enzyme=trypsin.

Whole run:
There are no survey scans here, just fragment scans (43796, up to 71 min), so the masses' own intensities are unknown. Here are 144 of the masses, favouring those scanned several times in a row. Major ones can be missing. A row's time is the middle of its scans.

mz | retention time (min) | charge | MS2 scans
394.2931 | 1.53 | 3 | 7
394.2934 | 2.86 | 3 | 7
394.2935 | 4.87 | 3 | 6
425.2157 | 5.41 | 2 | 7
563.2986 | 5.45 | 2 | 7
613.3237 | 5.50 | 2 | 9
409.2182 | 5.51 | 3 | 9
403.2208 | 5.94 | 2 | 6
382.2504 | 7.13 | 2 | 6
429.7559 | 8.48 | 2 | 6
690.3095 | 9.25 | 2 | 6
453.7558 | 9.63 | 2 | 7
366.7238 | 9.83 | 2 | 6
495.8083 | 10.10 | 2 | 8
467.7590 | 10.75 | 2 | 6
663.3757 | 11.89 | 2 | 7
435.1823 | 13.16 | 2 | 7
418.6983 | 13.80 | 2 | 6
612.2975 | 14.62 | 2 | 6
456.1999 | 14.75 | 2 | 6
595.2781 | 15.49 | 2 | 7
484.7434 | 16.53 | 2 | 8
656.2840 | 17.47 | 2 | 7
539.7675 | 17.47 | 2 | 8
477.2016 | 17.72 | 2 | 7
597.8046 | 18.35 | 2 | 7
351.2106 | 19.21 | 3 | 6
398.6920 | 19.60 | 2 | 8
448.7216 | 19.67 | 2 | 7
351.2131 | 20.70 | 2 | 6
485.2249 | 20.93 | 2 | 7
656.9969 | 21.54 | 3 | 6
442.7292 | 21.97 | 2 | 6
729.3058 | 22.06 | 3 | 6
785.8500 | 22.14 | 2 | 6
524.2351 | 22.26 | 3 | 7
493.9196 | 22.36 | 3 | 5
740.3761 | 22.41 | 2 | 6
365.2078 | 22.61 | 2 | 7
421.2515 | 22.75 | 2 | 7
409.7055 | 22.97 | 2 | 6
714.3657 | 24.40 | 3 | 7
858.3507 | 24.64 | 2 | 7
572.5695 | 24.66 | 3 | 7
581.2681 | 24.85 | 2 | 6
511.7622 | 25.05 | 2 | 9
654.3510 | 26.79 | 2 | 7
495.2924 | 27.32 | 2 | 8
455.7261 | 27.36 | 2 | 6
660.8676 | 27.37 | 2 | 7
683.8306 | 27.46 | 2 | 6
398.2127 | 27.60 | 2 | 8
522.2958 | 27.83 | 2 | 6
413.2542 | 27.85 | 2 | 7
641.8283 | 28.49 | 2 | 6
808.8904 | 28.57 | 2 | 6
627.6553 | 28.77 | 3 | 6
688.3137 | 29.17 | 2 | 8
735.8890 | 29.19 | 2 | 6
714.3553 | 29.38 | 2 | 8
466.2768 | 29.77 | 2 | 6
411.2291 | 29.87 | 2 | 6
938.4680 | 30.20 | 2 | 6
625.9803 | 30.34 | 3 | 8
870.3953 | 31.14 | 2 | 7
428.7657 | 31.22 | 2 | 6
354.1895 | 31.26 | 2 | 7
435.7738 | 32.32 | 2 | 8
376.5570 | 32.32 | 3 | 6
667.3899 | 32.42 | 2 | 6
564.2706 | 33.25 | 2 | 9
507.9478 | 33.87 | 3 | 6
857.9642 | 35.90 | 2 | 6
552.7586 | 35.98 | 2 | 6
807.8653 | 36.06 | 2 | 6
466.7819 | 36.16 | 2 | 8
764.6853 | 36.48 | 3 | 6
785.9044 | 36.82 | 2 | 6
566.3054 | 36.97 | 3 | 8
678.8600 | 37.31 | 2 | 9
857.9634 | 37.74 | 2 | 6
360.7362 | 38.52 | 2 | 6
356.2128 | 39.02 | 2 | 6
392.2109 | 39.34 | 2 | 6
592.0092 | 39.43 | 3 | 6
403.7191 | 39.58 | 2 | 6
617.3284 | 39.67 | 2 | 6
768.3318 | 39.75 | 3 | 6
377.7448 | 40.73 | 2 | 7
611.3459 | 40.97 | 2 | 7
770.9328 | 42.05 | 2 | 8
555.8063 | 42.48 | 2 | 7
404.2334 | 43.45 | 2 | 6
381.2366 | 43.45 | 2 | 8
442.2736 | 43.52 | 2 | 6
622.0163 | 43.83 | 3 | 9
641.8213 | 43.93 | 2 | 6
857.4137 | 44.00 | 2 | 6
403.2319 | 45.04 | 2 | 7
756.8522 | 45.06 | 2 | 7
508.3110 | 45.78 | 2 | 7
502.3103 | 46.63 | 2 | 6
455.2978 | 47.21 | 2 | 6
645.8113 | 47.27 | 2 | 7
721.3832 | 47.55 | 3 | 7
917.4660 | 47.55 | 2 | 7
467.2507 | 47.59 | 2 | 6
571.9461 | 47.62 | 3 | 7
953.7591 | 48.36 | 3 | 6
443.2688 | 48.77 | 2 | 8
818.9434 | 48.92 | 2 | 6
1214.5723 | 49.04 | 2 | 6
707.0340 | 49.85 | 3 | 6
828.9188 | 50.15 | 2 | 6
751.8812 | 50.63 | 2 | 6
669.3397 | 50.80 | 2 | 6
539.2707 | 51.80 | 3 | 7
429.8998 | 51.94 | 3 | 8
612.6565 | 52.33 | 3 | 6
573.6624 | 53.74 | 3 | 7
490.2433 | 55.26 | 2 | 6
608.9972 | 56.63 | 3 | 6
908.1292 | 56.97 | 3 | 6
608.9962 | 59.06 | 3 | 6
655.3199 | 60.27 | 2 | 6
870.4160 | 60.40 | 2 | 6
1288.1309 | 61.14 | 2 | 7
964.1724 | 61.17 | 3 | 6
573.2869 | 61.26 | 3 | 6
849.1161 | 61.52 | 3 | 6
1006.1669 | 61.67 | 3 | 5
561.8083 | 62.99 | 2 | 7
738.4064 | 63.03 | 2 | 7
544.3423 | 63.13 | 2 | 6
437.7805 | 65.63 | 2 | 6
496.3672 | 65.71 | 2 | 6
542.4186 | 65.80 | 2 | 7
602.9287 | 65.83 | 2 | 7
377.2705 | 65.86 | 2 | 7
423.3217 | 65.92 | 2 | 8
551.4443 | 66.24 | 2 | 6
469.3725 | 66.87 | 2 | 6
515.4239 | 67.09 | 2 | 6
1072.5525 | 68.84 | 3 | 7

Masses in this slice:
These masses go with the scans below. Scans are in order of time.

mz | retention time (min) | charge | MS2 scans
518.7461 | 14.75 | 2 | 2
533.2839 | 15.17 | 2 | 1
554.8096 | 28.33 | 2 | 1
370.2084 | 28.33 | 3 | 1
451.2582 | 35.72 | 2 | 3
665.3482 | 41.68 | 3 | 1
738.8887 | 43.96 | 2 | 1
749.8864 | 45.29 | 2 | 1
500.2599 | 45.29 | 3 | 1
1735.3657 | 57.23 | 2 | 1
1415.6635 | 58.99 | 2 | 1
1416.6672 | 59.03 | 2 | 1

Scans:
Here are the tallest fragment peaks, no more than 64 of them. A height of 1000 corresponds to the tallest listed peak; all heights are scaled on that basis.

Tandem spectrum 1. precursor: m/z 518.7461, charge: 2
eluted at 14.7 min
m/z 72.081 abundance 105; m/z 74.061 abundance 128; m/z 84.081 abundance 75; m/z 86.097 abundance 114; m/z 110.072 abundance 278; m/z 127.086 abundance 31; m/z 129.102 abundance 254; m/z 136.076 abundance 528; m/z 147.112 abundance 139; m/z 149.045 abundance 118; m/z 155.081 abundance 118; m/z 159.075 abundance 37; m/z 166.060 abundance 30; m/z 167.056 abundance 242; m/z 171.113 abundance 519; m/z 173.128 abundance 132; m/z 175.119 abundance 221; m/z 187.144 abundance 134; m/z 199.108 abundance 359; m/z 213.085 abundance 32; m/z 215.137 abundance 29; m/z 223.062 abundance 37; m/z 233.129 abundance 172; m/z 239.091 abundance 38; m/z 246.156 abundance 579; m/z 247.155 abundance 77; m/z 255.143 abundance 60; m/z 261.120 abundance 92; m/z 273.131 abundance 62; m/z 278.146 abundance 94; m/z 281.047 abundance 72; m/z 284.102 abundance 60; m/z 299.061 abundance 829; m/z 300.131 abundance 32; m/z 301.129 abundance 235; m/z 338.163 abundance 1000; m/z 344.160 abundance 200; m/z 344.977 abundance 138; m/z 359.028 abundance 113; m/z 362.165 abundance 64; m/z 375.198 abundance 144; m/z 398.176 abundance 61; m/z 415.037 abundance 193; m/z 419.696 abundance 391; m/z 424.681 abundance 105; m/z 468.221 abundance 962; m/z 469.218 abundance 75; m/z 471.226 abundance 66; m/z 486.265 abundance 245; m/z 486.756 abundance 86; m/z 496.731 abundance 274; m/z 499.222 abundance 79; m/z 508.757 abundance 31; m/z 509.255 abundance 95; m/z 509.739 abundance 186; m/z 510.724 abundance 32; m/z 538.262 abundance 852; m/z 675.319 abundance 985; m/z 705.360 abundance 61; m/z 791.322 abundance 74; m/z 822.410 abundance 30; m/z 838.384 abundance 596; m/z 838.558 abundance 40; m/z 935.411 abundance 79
Top hit: TPYHYEAR
Confidence: 99%
Other contenders: none close
Ions assigned:
mz,ion
74.061,a1
110.072,H immonium
136.076,Y immonium
171.113,a2
175.119,y1
199.108,b2
246.156,y2
261.120,y4-17^2
301.129,int. YH
338.163,y5^2
344.160,b3-18
375.198,y3
419.696,y6^2
468.221,y7^2
509.739,prec-18^2
538.262,y4
675.319,y5
838.384,y6

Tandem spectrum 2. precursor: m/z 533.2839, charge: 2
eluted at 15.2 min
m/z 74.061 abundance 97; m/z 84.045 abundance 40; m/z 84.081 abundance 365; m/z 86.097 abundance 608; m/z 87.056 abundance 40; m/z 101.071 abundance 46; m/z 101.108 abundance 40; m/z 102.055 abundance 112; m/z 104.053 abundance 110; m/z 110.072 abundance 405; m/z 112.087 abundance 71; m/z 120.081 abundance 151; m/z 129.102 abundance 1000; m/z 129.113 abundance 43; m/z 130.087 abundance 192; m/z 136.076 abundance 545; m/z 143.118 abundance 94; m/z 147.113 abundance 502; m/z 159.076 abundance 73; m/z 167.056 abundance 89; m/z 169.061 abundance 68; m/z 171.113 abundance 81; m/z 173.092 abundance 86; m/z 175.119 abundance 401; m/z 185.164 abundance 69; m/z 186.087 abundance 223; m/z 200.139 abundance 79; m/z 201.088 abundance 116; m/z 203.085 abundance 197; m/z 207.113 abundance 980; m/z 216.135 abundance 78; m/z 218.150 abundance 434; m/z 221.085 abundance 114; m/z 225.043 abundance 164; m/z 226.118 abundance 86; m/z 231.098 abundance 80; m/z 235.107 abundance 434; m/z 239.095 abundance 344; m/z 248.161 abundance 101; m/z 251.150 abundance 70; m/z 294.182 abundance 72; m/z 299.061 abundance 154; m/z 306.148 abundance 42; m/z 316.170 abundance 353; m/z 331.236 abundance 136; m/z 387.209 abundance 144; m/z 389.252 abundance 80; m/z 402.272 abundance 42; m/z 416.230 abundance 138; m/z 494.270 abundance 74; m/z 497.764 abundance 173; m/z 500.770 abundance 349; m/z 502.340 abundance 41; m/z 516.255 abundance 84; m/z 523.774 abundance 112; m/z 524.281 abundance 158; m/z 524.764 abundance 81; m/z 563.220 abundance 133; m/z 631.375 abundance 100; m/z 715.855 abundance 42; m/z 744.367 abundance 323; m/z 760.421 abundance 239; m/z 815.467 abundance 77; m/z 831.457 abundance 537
Top hit: AYAEELNKK
Confidence: 95%
Other contenders: none close
Ions assigned:
mz,ion
84.045,E-18 immonium
84.081,K-17 immonium
86.097,L/I immonium
87.056,N immonium
101.108,K immonium
102.055,E immonium
129.102,y1-18
130.087,y1-17
136.076,Y immonium
147.113,y1
207.113,a2
235.107,b2
306.148,b3
389.252,y3
416.230,y7^2
497.764,y8^2
502.340,y4
524.281,prec-18^2
524.764,prec-17^2
631.375,y5
760.421,y6
831.457,y7

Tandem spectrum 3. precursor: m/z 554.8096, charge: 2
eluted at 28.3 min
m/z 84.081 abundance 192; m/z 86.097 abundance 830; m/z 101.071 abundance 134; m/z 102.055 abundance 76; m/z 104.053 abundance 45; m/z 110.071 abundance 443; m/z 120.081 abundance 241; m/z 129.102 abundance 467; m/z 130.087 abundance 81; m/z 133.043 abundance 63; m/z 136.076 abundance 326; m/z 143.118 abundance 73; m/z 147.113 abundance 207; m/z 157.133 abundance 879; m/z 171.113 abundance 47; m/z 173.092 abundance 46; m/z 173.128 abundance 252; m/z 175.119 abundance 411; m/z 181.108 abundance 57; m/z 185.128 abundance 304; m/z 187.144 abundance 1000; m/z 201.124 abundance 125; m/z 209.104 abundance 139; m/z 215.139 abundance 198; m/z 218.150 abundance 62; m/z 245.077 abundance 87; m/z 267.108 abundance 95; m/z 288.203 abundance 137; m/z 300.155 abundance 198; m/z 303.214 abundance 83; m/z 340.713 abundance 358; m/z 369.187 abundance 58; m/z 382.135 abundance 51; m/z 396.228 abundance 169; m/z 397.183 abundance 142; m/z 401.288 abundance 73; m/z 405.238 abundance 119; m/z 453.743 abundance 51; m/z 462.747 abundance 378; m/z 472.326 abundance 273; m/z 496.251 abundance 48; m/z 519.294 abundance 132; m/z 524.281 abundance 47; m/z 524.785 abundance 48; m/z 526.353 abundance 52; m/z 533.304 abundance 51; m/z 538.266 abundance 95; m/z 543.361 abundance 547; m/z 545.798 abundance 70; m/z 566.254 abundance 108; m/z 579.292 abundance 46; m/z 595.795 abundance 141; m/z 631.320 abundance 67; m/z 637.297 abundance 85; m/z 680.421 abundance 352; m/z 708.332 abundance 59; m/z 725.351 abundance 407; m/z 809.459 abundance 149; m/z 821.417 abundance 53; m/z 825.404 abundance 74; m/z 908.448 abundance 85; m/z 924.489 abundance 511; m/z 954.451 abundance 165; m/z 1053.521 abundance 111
Top hit: AIDEHAALLR
Confidence: 99%
Other contenders: none close
Ions assigned:
mz,ion
86.097,L/I immonium
102.055,E immonium
110.071,H immonium
157.133,a2
175.119,y1
181.108,int. HA-28
185.128,b2
209.104,int. HA
245.077,int. DE
267.108,int. EH
288.203,y2
300.155,b3
340.713,y6^2
382.135,int. DEH
396.228,y7-18^2
401.288,y3
405.238,y7^2
453.743,y8-18^2
462.747,y8^2
472.326,y4
519.294,y9^2
538.266,a5
543.361,y5
545.798,prec-18^2
566.254,b5
637.297,b6
680.421,y6
708.332,b7
809.459,y7
821.417,b8
924.489,y8

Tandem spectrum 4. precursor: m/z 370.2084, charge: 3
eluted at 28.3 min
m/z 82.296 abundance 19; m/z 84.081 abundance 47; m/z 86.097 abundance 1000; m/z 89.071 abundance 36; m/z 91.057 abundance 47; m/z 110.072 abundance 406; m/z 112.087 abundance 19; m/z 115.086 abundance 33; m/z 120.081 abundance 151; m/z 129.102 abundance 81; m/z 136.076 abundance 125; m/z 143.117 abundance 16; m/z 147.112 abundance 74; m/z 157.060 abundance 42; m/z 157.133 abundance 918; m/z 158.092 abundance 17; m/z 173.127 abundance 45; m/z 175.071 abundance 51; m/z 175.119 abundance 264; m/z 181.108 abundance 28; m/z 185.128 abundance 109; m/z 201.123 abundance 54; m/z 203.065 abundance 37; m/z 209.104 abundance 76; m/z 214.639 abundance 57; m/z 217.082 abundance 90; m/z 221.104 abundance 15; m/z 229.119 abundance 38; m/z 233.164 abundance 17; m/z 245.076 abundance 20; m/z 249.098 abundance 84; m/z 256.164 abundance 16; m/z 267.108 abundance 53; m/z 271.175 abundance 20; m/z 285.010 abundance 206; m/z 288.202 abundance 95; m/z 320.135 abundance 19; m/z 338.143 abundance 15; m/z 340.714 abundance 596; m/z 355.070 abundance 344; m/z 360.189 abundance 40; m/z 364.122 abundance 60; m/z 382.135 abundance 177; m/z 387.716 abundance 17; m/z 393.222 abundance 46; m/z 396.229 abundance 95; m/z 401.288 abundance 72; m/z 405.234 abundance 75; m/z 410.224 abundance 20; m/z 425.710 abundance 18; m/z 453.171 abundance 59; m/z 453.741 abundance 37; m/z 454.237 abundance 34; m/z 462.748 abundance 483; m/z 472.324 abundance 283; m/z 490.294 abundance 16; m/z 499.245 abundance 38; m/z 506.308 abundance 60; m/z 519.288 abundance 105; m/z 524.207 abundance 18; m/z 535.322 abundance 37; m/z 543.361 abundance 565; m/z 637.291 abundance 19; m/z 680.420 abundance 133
Same neutral mass as scan 3, in a different charge state and at about the same time. Recurring here: scan 3's y3, y4, y5, y6, y6^2, y7^2, y8^2 and y9^2.
Top hit: AIDEHAALLR
Confidence: 99%
Other contenders: none close
Ions assigned:
mz,ion
86.097,L/I immonium
110.072,H immonium
112.087,R-17 immonium
157.133,a2
158.092,y1-17
175.119,y1
181.108,int. HA-28
185.128,b2
201.123,int. ID-28
209.104,int. HA
217.082,int. DE-28
229.119,int. ID
245.076,int. DE
249.098,int. EH-18
256.164,int. AAL
267.108,int. EH
271.175,y2-17
288.202,y2
320.135,int. EHA-18
338.143,int. EHA
340.714,y6^2
364.122,int. DEH-18
382.135,int. DEH
393.222,int. HAAL
396.229,y7-18^2
401.288,y3
405.234,y7^2
453.171,int. DEHA
453.741,y8-18^2
454.237,y8-17^2
462.748,y8^2
472.324,y4
519.288,y9^2
543.361,y5
637.291,b6
680.420,y6

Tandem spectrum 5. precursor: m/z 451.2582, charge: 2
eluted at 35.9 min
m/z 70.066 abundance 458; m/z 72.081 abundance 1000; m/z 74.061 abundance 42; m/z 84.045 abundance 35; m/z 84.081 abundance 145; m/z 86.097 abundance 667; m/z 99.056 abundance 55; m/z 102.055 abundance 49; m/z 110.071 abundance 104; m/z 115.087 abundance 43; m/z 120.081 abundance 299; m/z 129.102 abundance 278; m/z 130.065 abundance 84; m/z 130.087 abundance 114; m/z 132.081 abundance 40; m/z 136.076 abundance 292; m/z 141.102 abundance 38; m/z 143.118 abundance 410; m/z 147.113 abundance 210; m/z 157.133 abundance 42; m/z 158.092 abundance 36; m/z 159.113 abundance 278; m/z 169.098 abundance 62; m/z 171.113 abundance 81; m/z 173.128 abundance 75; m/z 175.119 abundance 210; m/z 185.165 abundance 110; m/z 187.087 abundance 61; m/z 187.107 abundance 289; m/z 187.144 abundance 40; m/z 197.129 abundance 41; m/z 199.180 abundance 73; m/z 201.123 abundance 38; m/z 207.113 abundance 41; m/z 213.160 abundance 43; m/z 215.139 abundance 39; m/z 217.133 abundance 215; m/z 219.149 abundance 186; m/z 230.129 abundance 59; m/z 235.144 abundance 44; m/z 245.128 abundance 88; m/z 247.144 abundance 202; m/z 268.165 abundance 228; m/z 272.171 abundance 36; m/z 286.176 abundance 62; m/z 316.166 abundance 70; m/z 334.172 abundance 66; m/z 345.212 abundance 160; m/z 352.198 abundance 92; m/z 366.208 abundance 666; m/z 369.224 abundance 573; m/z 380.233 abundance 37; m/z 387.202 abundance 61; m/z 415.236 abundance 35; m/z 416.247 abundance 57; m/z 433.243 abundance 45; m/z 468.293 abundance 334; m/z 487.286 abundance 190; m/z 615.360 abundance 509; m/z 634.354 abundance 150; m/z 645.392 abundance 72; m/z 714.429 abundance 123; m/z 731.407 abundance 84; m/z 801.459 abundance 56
Top hit: GIPFAAPTK
Confidence: 90%
Other contenders: none close
Ions assigned:
mz,ion
70.066,P immonium
74.061,T immonium
84.081,K-17 immonium
86.097,L/I immonium
120.081,F immonium
129.102,y1-18
130.087,y1-17
143.118,a2
147.113,y1
171.113,b2
235.144,y5-18^2
268.165,b3
316.166,int. PFA
345.212,y3
366.208,y7^2
387.202,int. PFAA
415.236,b4
416.247,y4
487.286,y5
634.354,y6
731.407,y7
Apparently also in the isolation window: VSVFVPPR, charge 2, m/z 450.77; its peaks: y1 175.119, b2 187.107, y2 272.171, b3 286.176, y3 369.224, b4 433.243, y4 468.293, y5 615.360, y6 714.429, y7 801.459

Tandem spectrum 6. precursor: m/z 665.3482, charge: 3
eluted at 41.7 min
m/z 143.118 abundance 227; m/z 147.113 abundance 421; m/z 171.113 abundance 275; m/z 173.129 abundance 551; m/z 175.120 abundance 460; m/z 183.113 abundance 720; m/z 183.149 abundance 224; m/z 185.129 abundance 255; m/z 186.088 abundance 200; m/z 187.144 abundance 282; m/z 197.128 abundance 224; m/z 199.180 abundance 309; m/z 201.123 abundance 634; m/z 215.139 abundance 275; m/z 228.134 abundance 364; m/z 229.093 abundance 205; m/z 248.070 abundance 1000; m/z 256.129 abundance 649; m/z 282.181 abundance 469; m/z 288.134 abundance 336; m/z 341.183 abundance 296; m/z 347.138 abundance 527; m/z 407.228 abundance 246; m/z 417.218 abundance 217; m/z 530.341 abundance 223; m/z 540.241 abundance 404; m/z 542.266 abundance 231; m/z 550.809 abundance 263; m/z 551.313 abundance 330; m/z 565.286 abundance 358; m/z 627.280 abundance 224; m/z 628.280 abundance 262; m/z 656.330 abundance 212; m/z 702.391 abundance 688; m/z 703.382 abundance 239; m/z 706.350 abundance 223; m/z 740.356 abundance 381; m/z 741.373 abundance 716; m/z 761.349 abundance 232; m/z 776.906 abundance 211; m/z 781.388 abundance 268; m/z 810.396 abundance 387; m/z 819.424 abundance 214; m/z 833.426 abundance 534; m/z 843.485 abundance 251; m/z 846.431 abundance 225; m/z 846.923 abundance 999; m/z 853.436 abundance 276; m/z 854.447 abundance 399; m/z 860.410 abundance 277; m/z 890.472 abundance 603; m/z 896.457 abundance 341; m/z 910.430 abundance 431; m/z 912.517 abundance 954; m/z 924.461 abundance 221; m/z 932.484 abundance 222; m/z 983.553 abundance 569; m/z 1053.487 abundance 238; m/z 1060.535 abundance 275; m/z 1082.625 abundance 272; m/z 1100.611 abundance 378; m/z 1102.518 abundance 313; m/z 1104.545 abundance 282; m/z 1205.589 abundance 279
Top hit: VTVPDKFTGDVMGDLNKR picked at isotope +2
Confidence: 99%
Other contenders: none close
Ions assigned:
mz,ion
173.129,a2
175.120,y1
183.113,b2-18
201.123,b2
282.181,b3-18
341.183,int. PDK
417.218,y7^2
530.341,y4
702.391,y6
833.426,y7
846.923,y15^2
896.457,y16^2
1060.535,b10
1104.545,y10
1205.589,y11

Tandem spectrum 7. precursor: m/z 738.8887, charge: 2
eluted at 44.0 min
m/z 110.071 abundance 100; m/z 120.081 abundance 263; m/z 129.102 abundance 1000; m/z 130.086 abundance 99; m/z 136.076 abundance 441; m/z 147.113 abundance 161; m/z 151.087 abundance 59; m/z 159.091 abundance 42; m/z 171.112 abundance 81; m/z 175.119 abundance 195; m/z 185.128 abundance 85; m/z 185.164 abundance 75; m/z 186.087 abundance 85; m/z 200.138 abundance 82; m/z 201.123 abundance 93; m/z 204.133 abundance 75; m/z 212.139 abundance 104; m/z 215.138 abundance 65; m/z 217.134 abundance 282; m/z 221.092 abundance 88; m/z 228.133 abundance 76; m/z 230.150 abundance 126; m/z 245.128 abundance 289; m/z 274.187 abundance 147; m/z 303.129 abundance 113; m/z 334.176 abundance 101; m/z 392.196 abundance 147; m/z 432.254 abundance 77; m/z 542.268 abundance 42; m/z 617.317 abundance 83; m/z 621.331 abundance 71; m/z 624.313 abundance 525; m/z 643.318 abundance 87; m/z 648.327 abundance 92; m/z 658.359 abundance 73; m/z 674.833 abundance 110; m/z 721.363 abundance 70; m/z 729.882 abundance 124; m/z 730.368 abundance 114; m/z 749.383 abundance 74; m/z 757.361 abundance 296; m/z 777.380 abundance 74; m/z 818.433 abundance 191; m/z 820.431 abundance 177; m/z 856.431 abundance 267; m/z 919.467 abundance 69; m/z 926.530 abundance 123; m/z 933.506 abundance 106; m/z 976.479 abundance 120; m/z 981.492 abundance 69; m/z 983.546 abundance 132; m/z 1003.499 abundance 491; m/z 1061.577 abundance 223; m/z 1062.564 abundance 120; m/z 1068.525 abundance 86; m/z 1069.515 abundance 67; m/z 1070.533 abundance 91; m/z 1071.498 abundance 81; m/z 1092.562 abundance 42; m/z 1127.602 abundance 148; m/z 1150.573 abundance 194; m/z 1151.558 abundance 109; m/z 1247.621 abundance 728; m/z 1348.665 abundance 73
Top hit: KTPFFVNTGFYR
Confidence: 99%
Other contenders: none close
Ions assigned:
mz,ion
120.081,F immonium
136.076,Y immonium
175.119,y1
212.139,b2-18
217.134,int. PF-28
230.150,b2
245.128,int. PF
392.196,int. PFF
542.268,y4
621.331,b5
624.313,y10^2
643.318,y5
674.833,y11^2
729.882,prec-18^2
730.368,prec-17^2
757.361,y6
856.431,y7
1003.499,y8
1150.573,y9
1247.621,y10
1348.665,y11

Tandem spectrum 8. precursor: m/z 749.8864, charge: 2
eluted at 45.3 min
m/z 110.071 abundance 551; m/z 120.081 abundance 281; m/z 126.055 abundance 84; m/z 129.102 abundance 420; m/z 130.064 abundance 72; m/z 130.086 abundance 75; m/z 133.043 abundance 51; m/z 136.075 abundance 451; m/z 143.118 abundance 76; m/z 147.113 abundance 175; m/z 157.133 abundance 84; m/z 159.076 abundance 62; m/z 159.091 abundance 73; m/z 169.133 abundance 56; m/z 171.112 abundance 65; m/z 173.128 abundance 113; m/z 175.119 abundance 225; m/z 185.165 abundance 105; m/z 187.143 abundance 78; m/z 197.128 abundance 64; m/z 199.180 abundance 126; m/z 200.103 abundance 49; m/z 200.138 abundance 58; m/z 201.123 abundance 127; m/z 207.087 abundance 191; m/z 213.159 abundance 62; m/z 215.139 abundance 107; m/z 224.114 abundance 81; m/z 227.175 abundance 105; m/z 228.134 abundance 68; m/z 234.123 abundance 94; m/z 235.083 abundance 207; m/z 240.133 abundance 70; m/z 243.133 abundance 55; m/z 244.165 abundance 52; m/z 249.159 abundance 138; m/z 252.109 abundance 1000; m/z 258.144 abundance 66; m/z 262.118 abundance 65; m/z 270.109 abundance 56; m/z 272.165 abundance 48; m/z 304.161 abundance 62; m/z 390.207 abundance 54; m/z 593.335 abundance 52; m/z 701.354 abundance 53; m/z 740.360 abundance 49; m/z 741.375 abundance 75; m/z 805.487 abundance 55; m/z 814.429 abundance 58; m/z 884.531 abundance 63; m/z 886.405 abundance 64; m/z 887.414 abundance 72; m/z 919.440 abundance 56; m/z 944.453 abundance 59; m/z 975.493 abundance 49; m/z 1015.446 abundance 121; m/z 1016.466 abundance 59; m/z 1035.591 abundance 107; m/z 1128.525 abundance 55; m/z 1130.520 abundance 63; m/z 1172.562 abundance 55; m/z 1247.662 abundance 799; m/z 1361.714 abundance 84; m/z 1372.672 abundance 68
Top hit: HNPDTELVAVFTR
Confidence: 99%
Other contenders: none close
Ions assigned:
mz,ion
110.071,H immonium
120.081,F immonium
143.118,int. VA-28
171.112,int. VA
175.119,y1
185.165,int. LV-28
213.159,int. LV
215.139,int. EL-28
224.114,a2
235.083,b2-17
243.133,int. EL
252.109,b2
593.335,y5
741.375,prec-17^2
805.487,y7
1035.591,y9
1247.662,y11
1361.714,y12

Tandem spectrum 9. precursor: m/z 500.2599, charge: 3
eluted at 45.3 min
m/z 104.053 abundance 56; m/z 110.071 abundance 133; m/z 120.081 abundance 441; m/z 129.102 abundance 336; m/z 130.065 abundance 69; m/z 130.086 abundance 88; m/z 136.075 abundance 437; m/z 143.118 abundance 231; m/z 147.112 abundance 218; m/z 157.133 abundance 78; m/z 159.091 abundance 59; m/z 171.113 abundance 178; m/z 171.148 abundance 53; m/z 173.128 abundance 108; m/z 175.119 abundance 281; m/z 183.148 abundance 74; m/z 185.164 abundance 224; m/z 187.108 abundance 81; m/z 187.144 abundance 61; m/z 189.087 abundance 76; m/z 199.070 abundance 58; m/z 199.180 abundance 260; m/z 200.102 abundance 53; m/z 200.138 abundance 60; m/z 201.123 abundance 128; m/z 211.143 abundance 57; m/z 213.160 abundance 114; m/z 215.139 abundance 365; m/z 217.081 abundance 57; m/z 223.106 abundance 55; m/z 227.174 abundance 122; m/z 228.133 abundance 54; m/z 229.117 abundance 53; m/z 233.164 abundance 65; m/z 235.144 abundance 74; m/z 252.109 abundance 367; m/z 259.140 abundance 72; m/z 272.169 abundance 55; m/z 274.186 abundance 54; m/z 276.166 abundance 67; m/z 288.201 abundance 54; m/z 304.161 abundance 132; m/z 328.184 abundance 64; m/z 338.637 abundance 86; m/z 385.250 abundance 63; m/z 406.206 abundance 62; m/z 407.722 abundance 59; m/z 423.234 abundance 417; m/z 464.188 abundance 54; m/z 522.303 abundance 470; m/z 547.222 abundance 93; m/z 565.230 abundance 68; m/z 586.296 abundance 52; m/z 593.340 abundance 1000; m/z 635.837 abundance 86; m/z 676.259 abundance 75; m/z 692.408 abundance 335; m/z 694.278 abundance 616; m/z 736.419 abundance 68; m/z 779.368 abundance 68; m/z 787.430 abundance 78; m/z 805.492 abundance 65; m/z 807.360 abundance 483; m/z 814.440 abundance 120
Same neutral mass as scan 8, at another charge and at about the same time. The peaks in common include scan 8's b2, y1, y5 and y7.
Top hit: HNPDTELVAVFTR
Confidence: 99%
Other contenders: none close
Ions assigned:
mz,ion
110.071,H immonium
120.081,F immonium
143.118,int. VA-28
171.113,int. VA
175.119,y1
185.164,int. LV-28
189.087,int. DT-28
199.070,int. DT-18
213.160,int. LV
217.081,int. DT
252.109,b2
259.140,y2-17
276.166,y2
338.637,b6-18^2
406.206,y3-17
423.234,y3
464.188,b4
522.303,y4
547.222,b5-18
565.230,b5
593.340,y5
692.408,y6
694.278,b6
779.368,a7
805.492,y7
807.360,b7

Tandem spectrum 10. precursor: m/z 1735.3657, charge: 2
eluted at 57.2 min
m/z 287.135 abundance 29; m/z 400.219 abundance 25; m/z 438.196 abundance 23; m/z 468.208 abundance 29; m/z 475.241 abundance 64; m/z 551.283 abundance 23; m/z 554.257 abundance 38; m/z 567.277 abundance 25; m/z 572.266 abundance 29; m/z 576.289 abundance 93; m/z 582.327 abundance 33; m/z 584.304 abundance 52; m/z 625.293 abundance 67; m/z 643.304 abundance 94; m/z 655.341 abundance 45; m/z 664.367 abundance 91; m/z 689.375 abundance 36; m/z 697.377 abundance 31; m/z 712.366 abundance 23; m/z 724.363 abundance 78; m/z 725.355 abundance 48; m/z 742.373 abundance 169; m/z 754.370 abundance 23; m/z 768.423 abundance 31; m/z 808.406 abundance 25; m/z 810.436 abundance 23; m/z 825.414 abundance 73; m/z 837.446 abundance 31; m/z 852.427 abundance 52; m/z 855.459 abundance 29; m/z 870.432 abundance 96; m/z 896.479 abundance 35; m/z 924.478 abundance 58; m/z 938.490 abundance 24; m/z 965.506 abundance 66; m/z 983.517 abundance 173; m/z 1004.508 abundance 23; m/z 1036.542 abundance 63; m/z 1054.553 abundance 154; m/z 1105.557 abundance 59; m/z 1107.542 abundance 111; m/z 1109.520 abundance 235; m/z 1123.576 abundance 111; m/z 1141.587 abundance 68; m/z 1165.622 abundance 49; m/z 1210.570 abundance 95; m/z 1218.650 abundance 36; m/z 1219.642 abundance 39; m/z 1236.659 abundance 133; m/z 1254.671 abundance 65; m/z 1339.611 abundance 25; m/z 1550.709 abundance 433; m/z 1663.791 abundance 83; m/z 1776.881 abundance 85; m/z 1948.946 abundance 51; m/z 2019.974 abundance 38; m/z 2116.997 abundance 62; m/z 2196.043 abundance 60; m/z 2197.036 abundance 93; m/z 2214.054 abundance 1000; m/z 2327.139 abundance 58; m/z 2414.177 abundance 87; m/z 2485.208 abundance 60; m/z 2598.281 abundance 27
Top hit: SAQLGDAVQLASLPPAGDILPNETPC[+57.0215]YITGWGR picked at isotope +2
Confidence: 99%
Other contenders: none close
Ions assigned:
mz,ion
287.135,b3
400.219,b4
438.196,int. PPAGD
475.241,y4
551.283,int. PPAGDI
554.257,b6-18
572.266,b6
576.289,y5
625.293,b7-18
643.304,b7
689.375,y6
724.363,b8-18
742.373,b8
870.432,b9
965.506,b10-18
983.517,b10
1036.542,b11-18
1054.553,b11
1107.542,y20^2
1109.520,y9
1123.576,b12-18
1141.587,b12
1210.570,y10
1236.659,b13-18
1254.671,b13
1339.611,y11
1550.709,y13
1663.791,y14
1776.881,y15
2019.974,y18
2116.997,y19
2196.043,y20-18
2197.036,y20-17
2214.054,y20
2327.139,y21
2414.177,y22
2485.208,y23

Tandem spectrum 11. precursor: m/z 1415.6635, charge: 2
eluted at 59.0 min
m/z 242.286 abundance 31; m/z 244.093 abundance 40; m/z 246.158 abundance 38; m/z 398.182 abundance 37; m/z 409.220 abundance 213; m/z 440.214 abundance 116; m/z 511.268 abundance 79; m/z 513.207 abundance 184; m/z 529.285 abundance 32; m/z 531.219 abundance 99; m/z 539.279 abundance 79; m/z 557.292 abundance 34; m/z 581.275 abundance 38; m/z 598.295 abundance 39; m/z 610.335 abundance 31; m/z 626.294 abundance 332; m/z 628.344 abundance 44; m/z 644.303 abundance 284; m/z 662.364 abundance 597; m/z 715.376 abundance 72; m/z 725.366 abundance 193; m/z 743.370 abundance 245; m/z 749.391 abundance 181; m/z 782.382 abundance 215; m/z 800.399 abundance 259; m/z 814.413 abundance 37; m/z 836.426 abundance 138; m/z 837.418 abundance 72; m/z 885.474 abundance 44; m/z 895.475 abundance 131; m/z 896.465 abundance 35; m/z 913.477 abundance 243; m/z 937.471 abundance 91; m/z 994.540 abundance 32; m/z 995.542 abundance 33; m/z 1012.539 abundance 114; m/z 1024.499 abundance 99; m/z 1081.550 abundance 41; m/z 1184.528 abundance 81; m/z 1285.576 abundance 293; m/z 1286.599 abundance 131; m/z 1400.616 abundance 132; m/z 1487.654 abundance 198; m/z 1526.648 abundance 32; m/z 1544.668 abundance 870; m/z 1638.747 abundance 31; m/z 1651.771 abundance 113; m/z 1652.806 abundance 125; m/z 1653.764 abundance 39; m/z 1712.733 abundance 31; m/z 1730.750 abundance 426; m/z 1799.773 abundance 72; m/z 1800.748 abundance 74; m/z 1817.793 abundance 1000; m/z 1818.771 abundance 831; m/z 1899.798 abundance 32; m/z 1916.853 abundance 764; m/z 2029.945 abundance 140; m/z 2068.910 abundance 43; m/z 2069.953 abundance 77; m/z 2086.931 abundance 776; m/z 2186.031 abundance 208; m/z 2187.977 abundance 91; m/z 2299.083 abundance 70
Top hit: DGAWTLVGIVSWGSDTC[+57.0215]STSSPGVYAR picked at isotope +1
Confidence: 99%
Other contenders: none close
Ions assigned:
mz,ion
244.093,b3
246.158,y2
409.220,y3
513.207,b5-18
531.219,b5
626.294,b6-18
644.303,b6
662.364,y6
715.376,a7
725.366,b7-18
743.370,b7
749.391,y7
782.382,b8-18
800.399,b8
836.426,y8
895.475,b9-18
913.477,b9
937.471,y9
994.540,b10-18
995.542,b10-18 13C
1012.539,b10
1024.499,y10
1081.550,b11-18
1184.528,y11
1285.576,y12
1400.616,y13
1487.654,y14
1526.648,y15-18
1544.668,y15
1712.733,y16-18
1730.750,y16
1799.773,y17-18
1800.748,y17-17
1817.793,y17
1899.798,y18-17
1916.853,y18
2029.945,y19
2068.910,y20-18
2069.953,y20-17
2086.931,y20
2186.031,y21
2299.083,y22

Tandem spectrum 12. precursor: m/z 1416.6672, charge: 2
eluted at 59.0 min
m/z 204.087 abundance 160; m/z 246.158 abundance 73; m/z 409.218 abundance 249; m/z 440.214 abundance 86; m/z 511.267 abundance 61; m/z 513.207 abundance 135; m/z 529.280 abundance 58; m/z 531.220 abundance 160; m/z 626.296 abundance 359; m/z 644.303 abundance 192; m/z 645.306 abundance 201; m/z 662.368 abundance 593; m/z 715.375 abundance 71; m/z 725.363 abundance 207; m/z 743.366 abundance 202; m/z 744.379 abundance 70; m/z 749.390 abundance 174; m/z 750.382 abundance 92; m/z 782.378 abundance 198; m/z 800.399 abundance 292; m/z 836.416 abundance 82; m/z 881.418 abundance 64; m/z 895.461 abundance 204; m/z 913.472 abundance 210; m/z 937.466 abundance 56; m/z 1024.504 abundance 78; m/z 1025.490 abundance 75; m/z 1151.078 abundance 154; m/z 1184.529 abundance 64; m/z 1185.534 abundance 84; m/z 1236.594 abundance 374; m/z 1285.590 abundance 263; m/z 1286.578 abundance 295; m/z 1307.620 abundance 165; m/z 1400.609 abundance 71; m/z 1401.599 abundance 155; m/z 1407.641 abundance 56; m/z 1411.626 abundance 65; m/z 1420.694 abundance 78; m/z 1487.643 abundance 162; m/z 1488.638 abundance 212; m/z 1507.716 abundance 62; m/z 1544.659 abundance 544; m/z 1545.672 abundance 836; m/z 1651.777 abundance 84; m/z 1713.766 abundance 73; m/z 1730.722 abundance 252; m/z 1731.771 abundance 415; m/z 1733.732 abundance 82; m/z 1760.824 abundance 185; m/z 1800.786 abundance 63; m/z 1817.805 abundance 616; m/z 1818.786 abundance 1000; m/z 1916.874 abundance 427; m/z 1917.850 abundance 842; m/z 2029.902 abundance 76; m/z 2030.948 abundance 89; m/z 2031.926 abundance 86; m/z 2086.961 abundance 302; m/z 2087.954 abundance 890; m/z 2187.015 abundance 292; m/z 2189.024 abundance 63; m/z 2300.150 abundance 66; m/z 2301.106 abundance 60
Top hit: DGAWTLVGIVSWGSDTC[+57.0215]STSSPGVYAR picked at isotope +3
Confidence: 99%
Other contenders: none close
Ions assigned:
mz,ion
246.158,y2
409.218,y3
513.207,b5-18
531.220,b5
626.296,b6-18
644.303,b6
645.306,b6 13C
662.368,y6
715.375,a7
725.363,b7-18
743.366,b7
749.390,y7
782.378,b8-18
800.399,b8
836.416,y8
895.461,b9-18
913.472,b9
937.466,y9
1024.504,y10
1184.529,y11
1185.534,y11 13C
1285.590,y12
1400.609,y13
1487.643,y14
1488.638,y14 13C
1544.659,y15
1545.672,y15 13C
1730.722,y16
1817.805,y17
1916.874,y18
2029.902,y19
2086.961,y20
2087.954,y20 13C

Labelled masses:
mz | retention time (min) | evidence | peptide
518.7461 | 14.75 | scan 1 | TPYHYEAR
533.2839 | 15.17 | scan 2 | AYAEELNKK
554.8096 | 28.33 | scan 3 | AIDEHAALLR
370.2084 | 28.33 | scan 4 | AIDEHAALLR
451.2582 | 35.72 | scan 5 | GIPFAAPTK
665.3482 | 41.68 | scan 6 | VTVPDKFTGDVMGDLNKR picked at isotope +2
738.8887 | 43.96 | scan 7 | KTPFFVNTGFYR
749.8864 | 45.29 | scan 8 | HNPDTELVAVFTR
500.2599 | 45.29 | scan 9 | HNPDTELVAVFTR
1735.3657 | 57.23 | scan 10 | SAQLGDAVQLASLPPAGDILPNETPC[+57.0215]YITGWGR picked at isotope +2
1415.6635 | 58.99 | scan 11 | DGAWTLVGIVSWGSDTC[+57.0215]STSSPGVYAR picked at isotope +1
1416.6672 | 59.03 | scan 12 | DGAWTLVGIVSWGSDTC[+57.0215]STSSPGVYAR picked at isotope +3